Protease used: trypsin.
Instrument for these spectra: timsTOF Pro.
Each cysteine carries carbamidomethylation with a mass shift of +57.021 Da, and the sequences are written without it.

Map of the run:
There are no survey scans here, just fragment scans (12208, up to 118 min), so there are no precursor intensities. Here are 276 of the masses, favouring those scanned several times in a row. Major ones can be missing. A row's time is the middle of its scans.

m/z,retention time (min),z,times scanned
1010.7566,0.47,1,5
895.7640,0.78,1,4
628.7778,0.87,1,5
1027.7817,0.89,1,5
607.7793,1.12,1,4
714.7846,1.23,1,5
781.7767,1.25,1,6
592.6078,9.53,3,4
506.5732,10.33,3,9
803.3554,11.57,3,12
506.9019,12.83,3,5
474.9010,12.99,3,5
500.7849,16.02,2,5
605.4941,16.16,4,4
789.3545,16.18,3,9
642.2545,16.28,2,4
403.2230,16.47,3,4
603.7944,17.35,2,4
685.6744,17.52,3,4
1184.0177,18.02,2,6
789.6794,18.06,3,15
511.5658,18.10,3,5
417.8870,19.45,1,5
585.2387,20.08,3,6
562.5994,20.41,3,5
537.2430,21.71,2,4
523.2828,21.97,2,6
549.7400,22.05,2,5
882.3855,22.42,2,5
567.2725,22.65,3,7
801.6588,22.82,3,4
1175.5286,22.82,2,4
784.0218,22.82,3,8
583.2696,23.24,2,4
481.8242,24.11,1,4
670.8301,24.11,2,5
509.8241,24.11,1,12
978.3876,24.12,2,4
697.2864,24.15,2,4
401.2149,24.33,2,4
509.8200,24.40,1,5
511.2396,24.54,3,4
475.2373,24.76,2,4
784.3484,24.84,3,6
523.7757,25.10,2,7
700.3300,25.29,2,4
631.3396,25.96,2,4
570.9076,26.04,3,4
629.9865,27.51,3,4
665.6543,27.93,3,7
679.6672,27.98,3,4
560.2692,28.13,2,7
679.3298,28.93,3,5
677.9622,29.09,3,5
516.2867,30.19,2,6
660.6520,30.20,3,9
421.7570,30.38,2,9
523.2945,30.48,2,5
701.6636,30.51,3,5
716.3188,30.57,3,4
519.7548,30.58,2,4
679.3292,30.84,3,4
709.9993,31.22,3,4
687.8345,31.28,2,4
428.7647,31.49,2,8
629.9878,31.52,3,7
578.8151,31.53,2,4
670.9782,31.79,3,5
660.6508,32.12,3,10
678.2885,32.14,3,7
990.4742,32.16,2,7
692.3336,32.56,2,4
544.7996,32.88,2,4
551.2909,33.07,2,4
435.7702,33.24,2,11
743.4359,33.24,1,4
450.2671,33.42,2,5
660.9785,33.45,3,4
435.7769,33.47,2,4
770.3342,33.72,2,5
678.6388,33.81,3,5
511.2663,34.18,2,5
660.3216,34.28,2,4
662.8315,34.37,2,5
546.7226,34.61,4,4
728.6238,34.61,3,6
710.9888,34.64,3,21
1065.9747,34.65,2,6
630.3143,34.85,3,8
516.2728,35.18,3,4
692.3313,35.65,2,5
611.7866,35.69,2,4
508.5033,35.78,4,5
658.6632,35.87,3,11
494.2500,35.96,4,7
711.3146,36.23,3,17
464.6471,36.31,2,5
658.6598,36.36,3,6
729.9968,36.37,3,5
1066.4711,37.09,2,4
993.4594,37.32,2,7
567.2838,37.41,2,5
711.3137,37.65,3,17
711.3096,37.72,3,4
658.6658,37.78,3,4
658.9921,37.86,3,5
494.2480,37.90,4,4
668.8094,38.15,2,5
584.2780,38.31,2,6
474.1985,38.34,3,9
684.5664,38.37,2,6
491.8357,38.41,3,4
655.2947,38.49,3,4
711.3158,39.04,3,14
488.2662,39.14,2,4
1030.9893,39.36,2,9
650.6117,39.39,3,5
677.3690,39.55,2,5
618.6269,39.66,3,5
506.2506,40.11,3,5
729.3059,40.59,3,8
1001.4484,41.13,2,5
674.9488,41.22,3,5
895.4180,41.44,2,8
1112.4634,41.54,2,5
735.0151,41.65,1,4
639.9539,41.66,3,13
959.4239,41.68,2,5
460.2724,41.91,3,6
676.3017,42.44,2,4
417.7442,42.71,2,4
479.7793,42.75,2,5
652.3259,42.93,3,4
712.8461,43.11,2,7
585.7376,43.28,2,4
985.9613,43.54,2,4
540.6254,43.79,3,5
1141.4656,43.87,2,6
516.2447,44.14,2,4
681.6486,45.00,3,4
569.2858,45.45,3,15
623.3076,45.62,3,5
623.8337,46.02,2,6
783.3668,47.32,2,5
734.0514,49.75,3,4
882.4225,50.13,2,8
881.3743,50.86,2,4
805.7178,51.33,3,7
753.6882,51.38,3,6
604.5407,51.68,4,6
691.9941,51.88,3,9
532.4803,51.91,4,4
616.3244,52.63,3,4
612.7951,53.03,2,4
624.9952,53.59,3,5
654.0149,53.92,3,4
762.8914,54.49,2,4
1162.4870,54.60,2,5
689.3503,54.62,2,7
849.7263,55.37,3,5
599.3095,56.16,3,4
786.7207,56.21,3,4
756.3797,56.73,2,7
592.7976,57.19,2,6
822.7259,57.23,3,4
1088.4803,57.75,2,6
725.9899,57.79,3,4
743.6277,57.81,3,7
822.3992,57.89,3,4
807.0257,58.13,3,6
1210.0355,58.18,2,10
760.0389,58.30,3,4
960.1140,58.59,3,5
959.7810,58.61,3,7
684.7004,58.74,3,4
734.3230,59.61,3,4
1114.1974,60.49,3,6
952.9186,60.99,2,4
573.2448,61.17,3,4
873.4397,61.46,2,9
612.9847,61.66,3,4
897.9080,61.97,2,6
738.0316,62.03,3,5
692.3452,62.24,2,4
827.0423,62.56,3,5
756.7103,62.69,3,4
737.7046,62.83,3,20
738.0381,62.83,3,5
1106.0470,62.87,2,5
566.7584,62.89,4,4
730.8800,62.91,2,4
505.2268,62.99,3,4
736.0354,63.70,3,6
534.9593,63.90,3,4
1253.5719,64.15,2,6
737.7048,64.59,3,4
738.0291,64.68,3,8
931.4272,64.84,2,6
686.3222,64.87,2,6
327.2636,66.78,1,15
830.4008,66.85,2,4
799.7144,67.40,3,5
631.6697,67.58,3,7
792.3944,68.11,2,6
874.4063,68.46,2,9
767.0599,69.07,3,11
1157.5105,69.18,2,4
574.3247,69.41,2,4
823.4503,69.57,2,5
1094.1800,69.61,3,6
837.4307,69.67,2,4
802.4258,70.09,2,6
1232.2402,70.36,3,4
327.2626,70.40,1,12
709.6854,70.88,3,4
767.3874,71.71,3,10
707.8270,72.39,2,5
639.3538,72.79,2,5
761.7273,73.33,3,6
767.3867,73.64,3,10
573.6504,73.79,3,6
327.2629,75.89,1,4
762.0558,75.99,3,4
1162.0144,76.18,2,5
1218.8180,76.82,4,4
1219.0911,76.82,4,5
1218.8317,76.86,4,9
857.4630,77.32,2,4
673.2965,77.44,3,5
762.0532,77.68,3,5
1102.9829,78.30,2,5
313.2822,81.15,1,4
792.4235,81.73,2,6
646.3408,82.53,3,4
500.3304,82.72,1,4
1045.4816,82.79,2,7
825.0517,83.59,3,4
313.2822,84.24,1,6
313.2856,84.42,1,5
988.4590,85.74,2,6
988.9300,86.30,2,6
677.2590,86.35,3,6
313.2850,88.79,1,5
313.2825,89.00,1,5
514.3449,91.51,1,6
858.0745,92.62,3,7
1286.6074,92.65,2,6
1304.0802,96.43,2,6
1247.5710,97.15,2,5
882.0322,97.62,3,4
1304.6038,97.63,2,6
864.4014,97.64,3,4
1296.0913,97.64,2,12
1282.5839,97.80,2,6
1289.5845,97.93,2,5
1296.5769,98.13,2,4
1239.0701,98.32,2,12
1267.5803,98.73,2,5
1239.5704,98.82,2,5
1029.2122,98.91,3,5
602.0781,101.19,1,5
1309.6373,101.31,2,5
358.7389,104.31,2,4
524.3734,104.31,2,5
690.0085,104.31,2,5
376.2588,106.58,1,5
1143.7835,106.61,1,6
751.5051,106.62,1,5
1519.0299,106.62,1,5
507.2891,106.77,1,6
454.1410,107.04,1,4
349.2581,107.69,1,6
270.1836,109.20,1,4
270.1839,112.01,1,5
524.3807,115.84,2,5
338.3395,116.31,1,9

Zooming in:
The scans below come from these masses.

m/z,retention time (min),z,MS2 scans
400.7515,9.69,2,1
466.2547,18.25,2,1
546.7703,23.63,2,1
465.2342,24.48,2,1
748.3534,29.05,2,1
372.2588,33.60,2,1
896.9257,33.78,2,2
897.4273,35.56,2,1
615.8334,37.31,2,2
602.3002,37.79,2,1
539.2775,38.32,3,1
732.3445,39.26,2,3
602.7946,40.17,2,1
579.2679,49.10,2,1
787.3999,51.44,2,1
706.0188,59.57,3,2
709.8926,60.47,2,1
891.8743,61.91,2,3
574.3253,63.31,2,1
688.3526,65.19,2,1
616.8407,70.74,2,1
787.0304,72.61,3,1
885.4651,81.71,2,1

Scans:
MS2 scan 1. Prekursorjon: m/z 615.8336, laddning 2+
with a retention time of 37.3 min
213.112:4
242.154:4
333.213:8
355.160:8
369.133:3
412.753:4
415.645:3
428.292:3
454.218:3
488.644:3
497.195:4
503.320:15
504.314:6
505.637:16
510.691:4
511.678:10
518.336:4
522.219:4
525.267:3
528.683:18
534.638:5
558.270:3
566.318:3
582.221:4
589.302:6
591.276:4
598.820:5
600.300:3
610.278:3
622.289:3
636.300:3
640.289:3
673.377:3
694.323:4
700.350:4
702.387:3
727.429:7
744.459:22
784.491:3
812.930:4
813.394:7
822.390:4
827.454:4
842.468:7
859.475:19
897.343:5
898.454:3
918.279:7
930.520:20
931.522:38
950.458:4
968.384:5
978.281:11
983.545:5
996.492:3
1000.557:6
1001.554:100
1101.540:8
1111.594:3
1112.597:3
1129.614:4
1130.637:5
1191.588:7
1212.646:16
Best match: TQAADQLGISVK 0.99
Peak labels: 1001.554 (y10) | 744.459 (y7) | 930.520 (y9) | 859.475 (y8) | 503.320 (y5) | 333.213 (y3) | 355.160 (b4-NH3) | 727.429 (y7-NH3) | 842.468 (y8-NH3) | 983.545 (y10-H2O) | 1129.614 (y11) | 1112.597 (y11-NH3) | 898.454 (b9) | 1111.594 (y11-H2O) | 428.292 (y4-H2O)

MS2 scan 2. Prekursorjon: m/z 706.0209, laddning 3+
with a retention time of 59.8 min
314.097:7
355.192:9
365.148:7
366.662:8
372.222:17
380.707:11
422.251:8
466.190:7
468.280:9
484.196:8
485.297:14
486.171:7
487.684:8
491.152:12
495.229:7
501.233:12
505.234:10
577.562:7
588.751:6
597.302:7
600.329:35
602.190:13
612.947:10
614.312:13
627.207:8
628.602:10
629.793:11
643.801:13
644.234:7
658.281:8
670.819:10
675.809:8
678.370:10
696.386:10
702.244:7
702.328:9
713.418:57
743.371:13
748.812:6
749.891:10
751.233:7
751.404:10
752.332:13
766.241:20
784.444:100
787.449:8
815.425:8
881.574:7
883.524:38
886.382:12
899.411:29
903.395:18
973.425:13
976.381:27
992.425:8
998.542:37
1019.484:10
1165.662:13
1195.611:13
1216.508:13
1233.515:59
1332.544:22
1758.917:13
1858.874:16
Best match: VGTPLM[+15.9949]QCSQDVAIDLPQK 0.99
Peak labels: 784.444 (y7) | 1233.515 (b11) | 713.418 (y6) | 883.524 (y8) | 998.542 (y9) | 600.329 (y5) | 903.395 (b8) | 372.222 (y3) | 1858.874 (y16) | 485.297 (y4) | 743.371 (b7) | 1195.611 (y11-H2O) | 1216.508 (b11-NH3) | 973.425 (b9-NH3) | 491.152 (int CSQD) | 886.382 (b8-NH3) | 696.386 (y6-NH3) | 355.192 (b4) | 468.280 (b5) | 597.302 (b6-H2O)

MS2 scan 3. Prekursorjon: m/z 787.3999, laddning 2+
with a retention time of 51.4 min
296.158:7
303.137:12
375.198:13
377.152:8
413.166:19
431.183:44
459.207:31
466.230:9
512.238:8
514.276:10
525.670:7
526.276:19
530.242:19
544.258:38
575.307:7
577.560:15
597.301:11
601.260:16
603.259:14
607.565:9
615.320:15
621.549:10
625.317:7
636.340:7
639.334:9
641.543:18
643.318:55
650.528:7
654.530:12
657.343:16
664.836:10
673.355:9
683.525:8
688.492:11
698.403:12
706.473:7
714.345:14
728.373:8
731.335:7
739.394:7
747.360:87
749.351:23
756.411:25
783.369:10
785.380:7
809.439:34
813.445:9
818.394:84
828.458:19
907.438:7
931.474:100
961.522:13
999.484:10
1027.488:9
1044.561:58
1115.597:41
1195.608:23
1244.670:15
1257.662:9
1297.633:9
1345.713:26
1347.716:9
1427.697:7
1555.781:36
Best match: VETEAILAGDLSNNK 0.99
Peak labels: 931.474 (y9) | 747.360 (y7) | 818.394 (y8) | 1044.561 (y10) | 643.318 (b6) | 1115.597 (y11) | 809.439 (b8-H2O) | 459.207 (b4) | 1345.713 (y13) | 756.411 (b7) | 530.242 (b5) | 375.198 (y3) | 514.276 (y10-NH3++) | 664.836 (y13-NH3++) | 999.484 (b10) | 673.355 (y13++) | 512.238 (b5-H2O) | 1427.697 (b14) | 625.317 (b6-H2O) | 575.307 (y5)

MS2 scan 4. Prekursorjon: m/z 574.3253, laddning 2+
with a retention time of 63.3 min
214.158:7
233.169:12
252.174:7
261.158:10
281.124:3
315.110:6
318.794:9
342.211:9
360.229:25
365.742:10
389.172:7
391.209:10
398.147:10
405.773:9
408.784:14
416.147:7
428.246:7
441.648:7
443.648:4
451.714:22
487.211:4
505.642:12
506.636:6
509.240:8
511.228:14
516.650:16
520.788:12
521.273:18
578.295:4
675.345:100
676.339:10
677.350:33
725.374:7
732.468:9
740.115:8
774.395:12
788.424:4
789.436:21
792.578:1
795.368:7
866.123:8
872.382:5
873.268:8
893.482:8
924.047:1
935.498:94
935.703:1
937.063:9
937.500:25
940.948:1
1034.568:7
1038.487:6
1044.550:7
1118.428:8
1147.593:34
Best match: LVFLPGCTLK 0.99
Peak labels: 675.345 (y6) | 935.498 (y8) | 360.229 (b3) | 521.273 (y4) | 342.211 (b3-H2O) | 1034.568 (y9) | 315.110 (int PGC) | 578.295 (y5) | 788.424 (y7)

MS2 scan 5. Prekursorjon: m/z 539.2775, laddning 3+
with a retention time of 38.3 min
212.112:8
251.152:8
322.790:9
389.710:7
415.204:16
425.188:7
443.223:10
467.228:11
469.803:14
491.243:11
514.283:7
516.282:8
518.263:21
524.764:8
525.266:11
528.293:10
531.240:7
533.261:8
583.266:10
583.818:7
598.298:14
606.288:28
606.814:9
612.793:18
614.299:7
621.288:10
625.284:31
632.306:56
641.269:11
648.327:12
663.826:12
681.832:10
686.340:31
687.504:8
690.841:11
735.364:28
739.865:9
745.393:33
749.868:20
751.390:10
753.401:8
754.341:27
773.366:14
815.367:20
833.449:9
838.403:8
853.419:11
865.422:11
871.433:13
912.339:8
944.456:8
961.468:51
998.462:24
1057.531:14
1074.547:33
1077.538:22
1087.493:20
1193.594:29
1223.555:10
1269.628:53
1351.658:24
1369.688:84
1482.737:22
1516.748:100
Best match: VFTGHLSEINSHFK 0.99
Peak labels: 1516.748 (y13) | 1369.688 (y12) | 632.306 (y5) | 961.468 (y8) | 745.393 (y6) | 1074.547 (y9) | 1193.594 (y10-H2O) | 735.364 (b13++) | 1351.658 (y12-H2O) | 518.263 (y4) | 749.868 (y13-H2O++) | 1057.531 (y9-NH3) | 871.433 (b8) | 853.419 (b8-H2O) | 944.456 (y8-NH3) | 614.299 (y5-H2O)

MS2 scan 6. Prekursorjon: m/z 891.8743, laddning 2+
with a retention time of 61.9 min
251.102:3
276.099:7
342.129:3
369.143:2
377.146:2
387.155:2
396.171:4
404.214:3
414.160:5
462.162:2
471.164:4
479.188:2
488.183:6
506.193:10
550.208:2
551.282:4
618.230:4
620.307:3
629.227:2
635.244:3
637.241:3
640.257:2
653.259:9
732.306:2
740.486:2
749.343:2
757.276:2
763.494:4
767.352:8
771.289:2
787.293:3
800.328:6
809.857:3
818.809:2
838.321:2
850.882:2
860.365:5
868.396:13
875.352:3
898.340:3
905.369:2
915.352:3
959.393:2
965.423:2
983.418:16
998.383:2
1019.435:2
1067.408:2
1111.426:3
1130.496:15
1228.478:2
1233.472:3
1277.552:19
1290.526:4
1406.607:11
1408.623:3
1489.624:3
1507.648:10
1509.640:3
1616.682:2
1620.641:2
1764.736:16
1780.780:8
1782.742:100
Best match: M[+15.9949]QTEFFDTESFADAK 0.99
Peak labels: 1782.742 (parent) | 1277.552 (y11) | 983.418 (y9) | 1130.496 (y10) | 868.396 (y8) | 1406.607 (y12) | 1507.648 (y13) | 506.193 (b4) | 653.259 (b5) | 767.352 (y7) | 276.099 (b2) | 488.183 (b4-H2O) | 800.328 (b6) | 551.282 (y5) | 915.352 (b7) | 404.214 (y4) | 635.244 (b5-H2O) | 809.857 (y14-NH3++) | 898.340 (b7-NH3) | 1489.624 (y13-H2O) | 620.307 (y6-H2O) | 749.343 (y7-H2O) | 377.146 (b3) | 998.383 (b8-H2O) | 965.423 (y9-H2O)

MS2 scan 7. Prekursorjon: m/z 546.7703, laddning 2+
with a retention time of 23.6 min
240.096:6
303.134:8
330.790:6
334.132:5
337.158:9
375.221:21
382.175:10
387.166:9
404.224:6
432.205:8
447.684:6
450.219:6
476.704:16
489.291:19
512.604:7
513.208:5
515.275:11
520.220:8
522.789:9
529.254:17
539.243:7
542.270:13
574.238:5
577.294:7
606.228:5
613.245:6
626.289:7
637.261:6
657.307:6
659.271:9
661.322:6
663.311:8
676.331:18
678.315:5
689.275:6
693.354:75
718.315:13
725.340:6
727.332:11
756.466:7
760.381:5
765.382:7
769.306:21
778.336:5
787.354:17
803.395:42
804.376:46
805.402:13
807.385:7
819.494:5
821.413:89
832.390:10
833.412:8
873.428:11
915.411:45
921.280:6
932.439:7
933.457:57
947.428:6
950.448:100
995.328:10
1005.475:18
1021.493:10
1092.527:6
Best match: AAEQFGNIDK 0.99
Peak labels: 950.448 (y8) | 821.413 (y7) | 693.354 (y6) | 804.376 (y7-NH3) | 803.395 (y7-H2O) | 375.221 (y3) | 676.331 (y6-NH3) | 529.254 (y5-NH3) | 718.315 (b7) | 382.175 (b4-H2O) | 1021.493 (y9) | 932.439 (y8-H2O) | 1092.527 (parent)

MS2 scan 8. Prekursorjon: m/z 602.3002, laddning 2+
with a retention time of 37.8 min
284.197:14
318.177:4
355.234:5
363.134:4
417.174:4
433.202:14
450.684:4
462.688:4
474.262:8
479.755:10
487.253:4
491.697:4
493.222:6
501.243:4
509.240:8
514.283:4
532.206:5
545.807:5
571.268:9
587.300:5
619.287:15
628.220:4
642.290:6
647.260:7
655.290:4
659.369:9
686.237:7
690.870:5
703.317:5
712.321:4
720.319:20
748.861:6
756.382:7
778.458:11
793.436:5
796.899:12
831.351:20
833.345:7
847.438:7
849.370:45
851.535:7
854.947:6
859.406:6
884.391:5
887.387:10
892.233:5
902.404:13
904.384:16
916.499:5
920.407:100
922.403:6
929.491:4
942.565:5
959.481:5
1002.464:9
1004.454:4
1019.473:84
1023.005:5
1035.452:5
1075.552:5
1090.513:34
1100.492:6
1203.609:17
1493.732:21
Best match: LAVAETWDNGK 0.99
Peak labels: 920.407 (y8) | 1019.473 (y9) | 849.370 (y7) | 1090.513 (y10) | 831.351 (y7-H2O) | 720.319 (y6) | 619.287 (y5) | 433.202 (y4) | 284.197 (b3) | 902.404 (y8-H2O) | 1002.464 (y9-NH3) | 532.206 (int ETWD) | 355.234 (b4) | 318.177 (y3) | 501.243 (y9-H2O++) | 417.174 (int ETW)

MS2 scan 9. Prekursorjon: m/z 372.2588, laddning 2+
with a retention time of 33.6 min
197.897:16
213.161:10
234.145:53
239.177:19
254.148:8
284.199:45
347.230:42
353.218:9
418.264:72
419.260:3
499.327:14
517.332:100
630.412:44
Best match: LIVAISK 0.90
Peak labels: 517.332 (y5) | 418.264 (y4) | 234.145 (y2) | 630.412 (y6) | 347.230 (y3) | 499.327 (y5-H2O) | 213.161 (int IV)

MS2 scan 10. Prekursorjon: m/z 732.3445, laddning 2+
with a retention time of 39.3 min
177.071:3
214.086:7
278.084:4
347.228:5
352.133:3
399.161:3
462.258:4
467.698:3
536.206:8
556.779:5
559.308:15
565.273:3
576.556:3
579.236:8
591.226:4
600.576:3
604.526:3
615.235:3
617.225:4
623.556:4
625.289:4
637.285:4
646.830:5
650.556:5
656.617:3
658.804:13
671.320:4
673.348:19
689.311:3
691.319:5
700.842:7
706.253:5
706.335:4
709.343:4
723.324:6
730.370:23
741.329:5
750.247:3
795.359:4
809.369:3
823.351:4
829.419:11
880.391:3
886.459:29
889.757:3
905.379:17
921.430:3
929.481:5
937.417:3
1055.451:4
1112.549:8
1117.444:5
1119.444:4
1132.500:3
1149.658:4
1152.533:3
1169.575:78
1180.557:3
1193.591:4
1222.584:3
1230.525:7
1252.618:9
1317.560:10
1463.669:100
Best match: FM[+15.9949]GPEGVGNPDISK 0.99
Peak labels: 1463.669 (parent) | 1169.575 (y12) | 886.459 (y9) | 730.370 (y7) | 673.348 (y6) | 905.379 (b9) | 559.308 (y5) | 658.804 (y13++) | 1317.560 (b13) | 1252.618 (y13-CH4SO) | 1112.549 (y11) | 1230.525 (b12) | 347.228 (y3) | 1117.444 (b11) | 556.779 (y11++) | 462.258 (y4) | 1152.533 (y12-NH3) | 352.133 (b3)

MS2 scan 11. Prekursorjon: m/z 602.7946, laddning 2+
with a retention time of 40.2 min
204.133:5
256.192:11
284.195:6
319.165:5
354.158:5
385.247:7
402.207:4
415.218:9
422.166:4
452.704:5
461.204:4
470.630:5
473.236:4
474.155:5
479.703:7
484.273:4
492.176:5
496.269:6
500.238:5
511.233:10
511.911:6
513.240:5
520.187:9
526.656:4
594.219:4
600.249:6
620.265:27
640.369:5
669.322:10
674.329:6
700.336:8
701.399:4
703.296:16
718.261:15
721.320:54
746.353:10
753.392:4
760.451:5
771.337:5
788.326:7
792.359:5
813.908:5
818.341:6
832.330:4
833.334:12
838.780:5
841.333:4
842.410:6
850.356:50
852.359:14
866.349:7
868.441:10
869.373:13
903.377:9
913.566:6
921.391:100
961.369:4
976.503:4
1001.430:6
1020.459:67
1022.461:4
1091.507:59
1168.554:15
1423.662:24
Compared with scan 8, this peptide measures about 0.99 Da heavier. Recurring here: scan 8's b3. Shifted by that mass: scan 8's y3 to 319.165, y5 to 620.265, y6 to 721.320, y7 to 850.356, y8 to 921.391.
Best match: LAVAETWDN[+0.9840]GK 0.98
Peak labels: 921.391 (y8) | 1020.459 (y9) | 1091.507 (y10) | 721.320 (y6) | 850.356 (y7) | 620.265 (y5) | 703.296 (y6-H2O) | 833.334 (y7-NH3) | 903.377 (y8-H2O) | 284.195 (b3) | 319.165 (y3) | 204.133 (y2) | 484.273 (b5) | 753.392 (b7-H2O) | 461.204 (y8++)

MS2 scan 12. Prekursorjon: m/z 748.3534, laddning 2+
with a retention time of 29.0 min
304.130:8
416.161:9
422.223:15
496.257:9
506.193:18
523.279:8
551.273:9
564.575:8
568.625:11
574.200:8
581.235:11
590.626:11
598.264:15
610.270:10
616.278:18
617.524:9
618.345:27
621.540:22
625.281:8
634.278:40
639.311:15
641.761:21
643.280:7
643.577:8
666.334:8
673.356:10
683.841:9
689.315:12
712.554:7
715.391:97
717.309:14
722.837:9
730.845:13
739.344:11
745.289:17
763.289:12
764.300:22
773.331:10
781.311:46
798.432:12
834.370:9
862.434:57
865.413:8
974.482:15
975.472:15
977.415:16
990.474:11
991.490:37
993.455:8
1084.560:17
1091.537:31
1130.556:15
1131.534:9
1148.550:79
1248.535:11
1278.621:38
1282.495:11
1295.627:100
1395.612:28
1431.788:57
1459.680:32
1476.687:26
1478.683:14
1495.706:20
Best match: EAFGTQM[+15.9949]PPVSSTK 0.99
Peak labels: 1295.627 (y12) | 715.391 (y7) | 1148.550 (y11) | 862.434 (y8) | 781.311 (b7) | 634.278 (b6) | 1278.621 (y12-NH3) | 1091.537 (y10) | 618.345 (y6) | 764.300 (b7-NH3) | 1495.706 (parent) | 616.278 (b6-H2O) | 1084.560 (y11-CH4SO) | 422.223 (y4) | 1130.556 (y11-H2O) | 639.311 (y12-H2O++) | 763.289 (b7-H2O) | 798.432 (y8-CH4SO) | 739.344 (parent-H2O++) | 990.474 (y9) | 1248.535 (b12) | 1131.534 (y11-NH3) | 683.841 (y13++)

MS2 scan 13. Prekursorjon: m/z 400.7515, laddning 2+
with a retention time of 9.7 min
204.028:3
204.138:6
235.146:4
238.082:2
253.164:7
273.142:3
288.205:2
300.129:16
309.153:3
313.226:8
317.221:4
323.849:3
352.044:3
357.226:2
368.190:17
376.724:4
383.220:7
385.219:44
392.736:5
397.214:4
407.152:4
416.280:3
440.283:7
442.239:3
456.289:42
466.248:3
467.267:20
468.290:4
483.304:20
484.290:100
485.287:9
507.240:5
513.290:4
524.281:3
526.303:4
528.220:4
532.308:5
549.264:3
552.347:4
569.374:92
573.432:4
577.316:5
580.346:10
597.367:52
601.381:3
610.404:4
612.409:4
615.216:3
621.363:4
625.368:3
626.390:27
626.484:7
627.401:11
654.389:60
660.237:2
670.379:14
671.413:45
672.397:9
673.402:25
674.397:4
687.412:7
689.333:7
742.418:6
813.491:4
Best match: IRDVIGK 0.90
Peak labels: 484.290 (b4) | 569.374 (a5) | 654.389 (b6) | 597.367 (b5) | 385.219 (b3) | 456.289 (a4) | 467.267 (b4-NH3) | 368.190 (b3-NH3) | 670.379 (y6-NH3) | 580.346 (b5-NH3) | 253.164 (b2-NH3) | 687.412 (y6) | 204.138 (y2) | 317.221 (y3) | 416.280 (y4) | 357.226 (a3)

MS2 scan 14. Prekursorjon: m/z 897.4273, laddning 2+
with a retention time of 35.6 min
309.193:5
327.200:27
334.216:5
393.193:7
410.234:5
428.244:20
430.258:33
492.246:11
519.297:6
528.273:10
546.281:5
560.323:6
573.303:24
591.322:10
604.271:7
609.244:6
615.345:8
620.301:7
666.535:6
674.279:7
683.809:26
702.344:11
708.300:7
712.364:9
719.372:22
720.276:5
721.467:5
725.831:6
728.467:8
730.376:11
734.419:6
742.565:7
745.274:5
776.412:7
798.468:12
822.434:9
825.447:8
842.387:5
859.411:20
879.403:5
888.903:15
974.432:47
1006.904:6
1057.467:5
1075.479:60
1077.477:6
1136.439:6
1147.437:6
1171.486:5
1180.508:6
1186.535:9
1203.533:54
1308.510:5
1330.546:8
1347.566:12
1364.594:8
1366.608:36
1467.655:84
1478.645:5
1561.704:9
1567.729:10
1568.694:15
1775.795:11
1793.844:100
Best match: NLVTYQTDEN[+0.9840]GQPVSK 0.98
Peak labels: 1793.844 (parent) | 1467.655 (y13) | 1075.479 (y10) | 1203.533 (y11) | 974.432 (y9) | 1366.608 (y12) | 430.258 (y4) | 327.200 (b3) | 683.809 (y12++) | 573.303 (b5-H2O) | 719.372 (b6) | 859.411 (y8) | 428.244 (b4) | 888.903 (parent-NH3++) | 1347.566 (b12-NH3) | 730.376 (y7) | 702.344 (b6-NH3) | 492.246 (int VTYQ) | 591.322 (b5) | 1186.535 (y11-NH3) | 712.364 (y7-H2O) | 615.345 (y6) | 1364.594 (b12) | 725.831 (y13-NH3++) | 842.387 (y8-NH3) | 410.234 (b4-H2O) | 1057.467 (y10-H2O) | 309.193 (b3-H2O)

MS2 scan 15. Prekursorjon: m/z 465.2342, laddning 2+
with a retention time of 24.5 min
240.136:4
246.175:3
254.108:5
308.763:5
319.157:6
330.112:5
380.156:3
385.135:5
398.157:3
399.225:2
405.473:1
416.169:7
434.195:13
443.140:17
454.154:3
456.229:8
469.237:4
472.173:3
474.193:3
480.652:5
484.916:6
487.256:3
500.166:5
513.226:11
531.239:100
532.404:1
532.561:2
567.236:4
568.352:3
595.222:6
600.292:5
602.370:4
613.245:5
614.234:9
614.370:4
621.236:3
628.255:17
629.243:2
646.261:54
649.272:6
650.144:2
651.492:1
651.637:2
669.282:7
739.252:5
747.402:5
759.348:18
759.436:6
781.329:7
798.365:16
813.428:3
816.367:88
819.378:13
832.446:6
Best match: LGIDPDDGK 0.99
Peak labels: 531.239 (y5) | 816.367 (y8) | 646.261 (y6) | 759.348 (y7) | 443.140 (int DPDD) | 628.255 (y6-H2O) | 798.365 (y8-H2O) | 434.195 (y4) | 513.226 (y5-H2O) | 456.229 (parent-H2O++) | 416.169 (y4-H2O) | 319.157 (y3) | 385.135 (int PDDG) | 399.225 (b4) | 629.243 (y6-NH3)

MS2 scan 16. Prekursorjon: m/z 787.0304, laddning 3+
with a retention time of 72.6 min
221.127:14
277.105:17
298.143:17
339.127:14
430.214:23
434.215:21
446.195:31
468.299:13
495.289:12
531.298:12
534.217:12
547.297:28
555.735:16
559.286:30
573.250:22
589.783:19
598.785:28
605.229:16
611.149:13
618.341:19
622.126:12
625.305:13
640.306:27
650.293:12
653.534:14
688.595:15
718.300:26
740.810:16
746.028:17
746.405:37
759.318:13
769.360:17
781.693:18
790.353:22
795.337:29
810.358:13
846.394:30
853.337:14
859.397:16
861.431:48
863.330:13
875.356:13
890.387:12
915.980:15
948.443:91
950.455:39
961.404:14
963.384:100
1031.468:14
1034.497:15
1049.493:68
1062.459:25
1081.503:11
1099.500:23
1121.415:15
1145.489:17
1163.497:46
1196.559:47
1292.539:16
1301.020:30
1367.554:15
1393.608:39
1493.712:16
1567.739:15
Best match: M[+15.9949]GAGIIECDVTFTSDQALVCR 0.99
Peak labels: 963.384 (b9) | 948.443 (y8) | 1049.493 (y9) | 861.431 (y7) | 1196.559 (y10) | 1163.497 (b11) | 1393.608 (b13-H2O) | 559.286 (b6) | 547.297 (y4) | 598.785 (y10++) | 640.306 (y11-H2O++) | 1062.459 (b10) | 1099.500 (b11-CH4SO) | 434.215 (y3) | 618.341 (y5) | 589.783 (y10-H2O++) | 1145.489 (b11-H2O) | 1292.539 (b12-H2O) | 1493.712 (y13-H2O) | 495.289 (b6-CH4SO)

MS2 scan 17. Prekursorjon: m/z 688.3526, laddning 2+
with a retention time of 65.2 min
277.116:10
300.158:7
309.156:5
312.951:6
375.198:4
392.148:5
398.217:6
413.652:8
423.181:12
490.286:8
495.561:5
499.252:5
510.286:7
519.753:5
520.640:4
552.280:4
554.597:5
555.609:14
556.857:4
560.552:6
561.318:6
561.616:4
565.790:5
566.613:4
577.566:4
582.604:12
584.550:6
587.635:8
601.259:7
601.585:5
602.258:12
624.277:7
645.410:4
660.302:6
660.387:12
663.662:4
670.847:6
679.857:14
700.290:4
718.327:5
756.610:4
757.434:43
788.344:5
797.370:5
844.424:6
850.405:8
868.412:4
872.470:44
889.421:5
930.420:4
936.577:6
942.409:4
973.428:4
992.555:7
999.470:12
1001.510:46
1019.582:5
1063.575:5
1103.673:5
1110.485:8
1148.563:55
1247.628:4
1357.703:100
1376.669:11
Best match: QVFEDPVAELTK 0.99
Peak labels: 1148.563 (y10) | 1001.510 (y9) | 872.470 (y8) | 757.434 (y7) | 679.857 (parent-NH3++) | 660.387 (y6) | 490.286 (y4) | 601.259 (b5-H2O) | 510.286 (int PVAEL) | 561.318 (y5) | 565.790 (y10-H2O++) | 797.370 (b7-H2O) | 868.412 (b8-H2O) | 1247.628 (y11) | 375.198 (b3)

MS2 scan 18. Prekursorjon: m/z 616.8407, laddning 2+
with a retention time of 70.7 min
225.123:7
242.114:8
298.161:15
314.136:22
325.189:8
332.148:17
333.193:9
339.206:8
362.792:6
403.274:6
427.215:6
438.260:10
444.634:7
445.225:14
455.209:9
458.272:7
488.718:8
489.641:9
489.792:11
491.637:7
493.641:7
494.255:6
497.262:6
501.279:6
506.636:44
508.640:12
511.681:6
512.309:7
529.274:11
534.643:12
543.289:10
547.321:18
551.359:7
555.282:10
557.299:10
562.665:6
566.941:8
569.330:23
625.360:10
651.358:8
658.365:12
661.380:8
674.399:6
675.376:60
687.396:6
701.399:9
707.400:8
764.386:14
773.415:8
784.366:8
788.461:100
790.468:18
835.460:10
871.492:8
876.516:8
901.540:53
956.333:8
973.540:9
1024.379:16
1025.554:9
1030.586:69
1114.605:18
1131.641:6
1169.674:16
Best match: TTELLQTLWK 0.99
Peak labels: 788.461 (y6) | 1030.586 (y8) | 675.376 (y5) | 901.540 (y7) | 314.136 (b3-H2O) | 1114.605 (y9-NH3) | 547.321 (y4) | 332.148 (b3) | 445.225 (b4) | 529.274 (int QTLW) | 333.193 (y2) | 427.215 (b4-H2O) | 1131.641 (y9)

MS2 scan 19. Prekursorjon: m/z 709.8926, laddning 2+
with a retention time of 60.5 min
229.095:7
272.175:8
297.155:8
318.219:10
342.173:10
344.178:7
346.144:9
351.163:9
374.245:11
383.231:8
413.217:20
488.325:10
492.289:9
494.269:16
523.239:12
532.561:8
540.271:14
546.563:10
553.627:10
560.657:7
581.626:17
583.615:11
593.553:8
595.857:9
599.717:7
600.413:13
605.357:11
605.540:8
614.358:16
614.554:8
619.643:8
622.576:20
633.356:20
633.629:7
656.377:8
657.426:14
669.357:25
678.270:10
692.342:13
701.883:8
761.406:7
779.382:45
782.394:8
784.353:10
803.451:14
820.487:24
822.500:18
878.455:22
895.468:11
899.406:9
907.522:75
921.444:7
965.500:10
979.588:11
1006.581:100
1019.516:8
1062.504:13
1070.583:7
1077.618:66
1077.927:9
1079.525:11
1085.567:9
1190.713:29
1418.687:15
Best match: NNLAVSYGILVQK 0.99
Peak labels: 1006.581 (y9) | 907.522 (y8) | 1077.618 (y10) | 1190.713 (y11) | 820.487 (y7) | 413.217 (b4) | 494.269 (b5-H2O) | 803.451 (y7-NH3) | 657.426 (y6) | 600.413 (y5) | 374.245 (y3) | 342.173 (b3) | 595.857 (y11++) | 229.095 (b2)

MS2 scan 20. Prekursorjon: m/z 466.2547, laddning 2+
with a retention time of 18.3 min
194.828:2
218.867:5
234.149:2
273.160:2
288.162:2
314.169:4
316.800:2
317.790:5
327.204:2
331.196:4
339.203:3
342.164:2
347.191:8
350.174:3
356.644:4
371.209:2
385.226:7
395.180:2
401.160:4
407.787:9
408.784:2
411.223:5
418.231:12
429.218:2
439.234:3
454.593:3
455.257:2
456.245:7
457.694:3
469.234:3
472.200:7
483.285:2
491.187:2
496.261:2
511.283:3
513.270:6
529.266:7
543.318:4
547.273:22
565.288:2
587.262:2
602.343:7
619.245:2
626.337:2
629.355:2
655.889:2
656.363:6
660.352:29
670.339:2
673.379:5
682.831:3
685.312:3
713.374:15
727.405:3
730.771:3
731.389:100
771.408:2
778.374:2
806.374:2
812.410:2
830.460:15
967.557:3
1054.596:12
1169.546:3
Best match: TVALEAAEK 0.99
Peak labels: 731.389 (y7) | 660.352 (y6) | 547.273 (y5) | 713.374 (y7-H2O) | 830.460 (y8) | 418.231 (y4) | 347.191 (y3) | 529.266 (y5-H2O) | 656.363 (b7) | 314.169 (int ALE)

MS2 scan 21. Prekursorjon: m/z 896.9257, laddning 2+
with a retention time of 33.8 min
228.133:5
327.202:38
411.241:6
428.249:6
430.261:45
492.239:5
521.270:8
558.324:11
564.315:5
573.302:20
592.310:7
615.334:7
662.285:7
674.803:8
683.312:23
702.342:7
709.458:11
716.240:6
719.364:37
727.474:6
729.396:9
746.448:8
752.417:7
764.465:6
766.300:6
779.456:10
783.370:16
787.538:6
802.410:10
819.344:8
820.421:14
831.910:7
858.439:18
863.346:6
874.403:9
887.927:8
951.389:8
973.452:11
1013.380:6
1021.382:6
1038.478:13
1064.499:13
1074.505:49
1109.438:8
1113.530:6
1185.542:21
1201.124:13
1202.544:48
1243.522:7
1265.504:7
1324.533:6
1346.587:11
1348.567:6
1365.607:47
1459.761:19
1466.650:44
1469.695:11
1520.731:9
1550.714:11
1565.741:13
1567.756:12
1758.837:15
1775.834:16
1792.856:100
Against scan 14, this peptide measures about 1.00 Da lighter. Recurring here: that scan's b3, b4, b6, y4 and y6. Shifted by that mass, divided by the ion's charge: scan 14's y11 to 1202.544, y12 to 1365.607, y12++ to 683.312, y13 to 1466.650.
Best match: NLVTYQTDENGQPVSK 0.99
Peak labels: 1792.856 (parent) | 1074.505 (y10) | 1202.544 (y11) | 1365.607 (y12) | 430.261 (y4) | 1466.650 (y13) | 327.202 (b3) | 719.364 (b6) | 683.312 (y12++) | 1185.542 (y11-NH3) | 573.302 (b5-H2O) | 858.439 (y8) | 783.370 (y14++) | 820.421 (b7) | 1064.499 (b9) | 1565.741 (y14) | 973.452 (y9) | 558.324 (y5) | 1346.587 (b12-NH3) | 802.410 (b7-H2O) | 729.396 (y7) | 674.803 (y12-NH3++) | 887.927 (parent-H2O++) | 702.342 (b6-NH3) | 615.334 (y6) | 428.249 (b4) | 228.133 (b2) | 492.239 (int VTYQ)

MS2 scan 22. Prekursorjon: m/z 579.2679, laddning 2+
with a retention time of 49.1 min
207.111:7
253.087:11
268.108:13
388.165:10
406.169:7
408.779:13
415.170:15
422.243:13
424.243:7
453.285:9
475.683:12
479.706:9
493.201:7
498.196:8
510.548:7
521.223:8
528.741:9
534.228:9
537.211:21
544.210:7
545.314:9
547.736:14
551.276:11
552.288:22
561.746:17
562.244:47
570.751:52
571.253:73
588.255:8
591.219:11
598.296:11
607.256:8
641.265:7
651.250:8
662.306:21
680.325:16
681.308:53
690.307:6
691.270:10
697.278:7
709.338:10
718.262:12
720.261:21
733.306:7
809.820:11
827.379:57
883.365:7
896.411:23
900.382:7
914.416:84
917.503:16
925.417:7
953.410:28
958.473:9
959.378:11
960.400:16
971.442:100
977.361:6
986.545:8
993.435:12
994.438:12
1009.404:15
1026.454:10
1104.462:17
Best match: WGSFEEFQK 0.99
Peak labels: 971.442 (y8) | 914.416 (y7) | 571.253 (parent-NH3++ isotope) | 827.379 (y6) | 570.751 (parent-NH3++) | 896.411 (y7-H2O) | 662.306 (y5-H2O) | 680.325 (y5) | 422.243 (y3) | 551.276 (y4) | 607.256 (b5) | 883.365 (b7)

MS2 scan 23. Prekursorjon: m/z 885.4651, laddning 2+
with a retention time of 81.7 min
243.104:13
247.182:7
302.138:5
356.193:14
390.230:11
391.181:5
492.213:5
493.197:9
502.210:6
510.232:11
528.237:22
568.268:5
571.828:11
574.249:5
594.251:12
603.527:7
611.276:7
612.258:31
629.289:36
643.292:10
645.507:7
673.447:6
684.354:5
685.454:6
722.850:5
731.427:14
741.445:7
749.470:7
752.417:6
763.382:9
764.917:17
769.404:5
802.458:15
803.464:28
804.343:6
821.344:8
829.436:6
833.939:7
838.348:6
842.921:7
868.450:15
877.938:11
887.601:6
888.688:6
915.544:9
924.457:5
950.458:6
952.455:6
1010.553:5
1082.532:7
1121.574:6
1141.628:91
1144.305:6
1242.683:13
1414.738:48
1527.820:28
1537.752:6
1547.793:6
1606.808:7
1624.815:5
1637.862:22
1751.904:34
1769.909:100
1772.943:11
Best match: NQLGDTPEIADLIGSVK 0.99
Peak labels: 1769.909 (parent) | 1141.628 (y11) | 1414.738 (y14) | 629.289 (b6) | 612.258 (b6-NH3) | 1527.820 (y15) | 528.237 (b5) | 1637.862 (y16-H2O) | 802.458 (y8) | 356.193 (b3) | 731.427 (y7) | 1242.683 (y12) | 243.104 (b2) | 390.230 (y4) | 510.232 (b5-H2O) | 915.544 (y9) | 611.276 (b6-H2O) | 1606.808 (b16-NH3) | 950.458 (b9-H2O) | 838.348 (b8-NH3)

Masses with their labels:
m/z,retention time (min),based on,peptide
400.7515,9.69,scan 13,IRDVIGK
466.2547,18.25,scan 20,TVALEAAEK
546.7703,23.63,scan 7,AAEQFGNIDK
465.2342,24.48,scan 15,LGIDPDDGK
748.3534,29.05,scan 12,EAFGTQM[+15.9949]PPVSSTK
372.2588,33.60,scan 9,LIVAISK
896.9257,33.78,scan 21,NLVTYQTDENGQPVSK
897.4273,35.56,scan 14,NLVTYQTDEN[+0.9840]GQPVSK
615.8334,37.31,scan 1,TQAADQLGISVK
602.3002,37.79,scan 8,LAVAETWDNGK
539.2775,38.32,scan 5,VFTGHLSEINSHFK
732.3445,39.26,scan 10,FM[+15.9949]GPEGVGNPDISK
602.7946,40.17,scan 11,LAVAETWDN[+0.9840]GK
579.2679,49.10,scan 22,WGSFEEFQK
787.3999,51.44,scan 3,VETEAILAGDLSNNK
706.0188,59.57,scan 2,VGTPLM[+15.9949]QCSQDVAIDLPQK
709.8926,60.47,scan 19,NNLAVSYGILVQK
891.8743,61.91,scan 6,M[+15.9949]QTEFFDTESFADAK
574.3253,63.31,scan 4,LVFLPGCTLK
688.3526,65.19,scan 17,QVFEDPVAELTK
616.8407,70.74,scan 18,TTELLQTLWK
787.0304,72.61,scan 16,M[+15.9949]GAGIIECDVTFTSDQALVCR
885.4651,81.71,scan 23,NQLGDTPEIADLIGSVK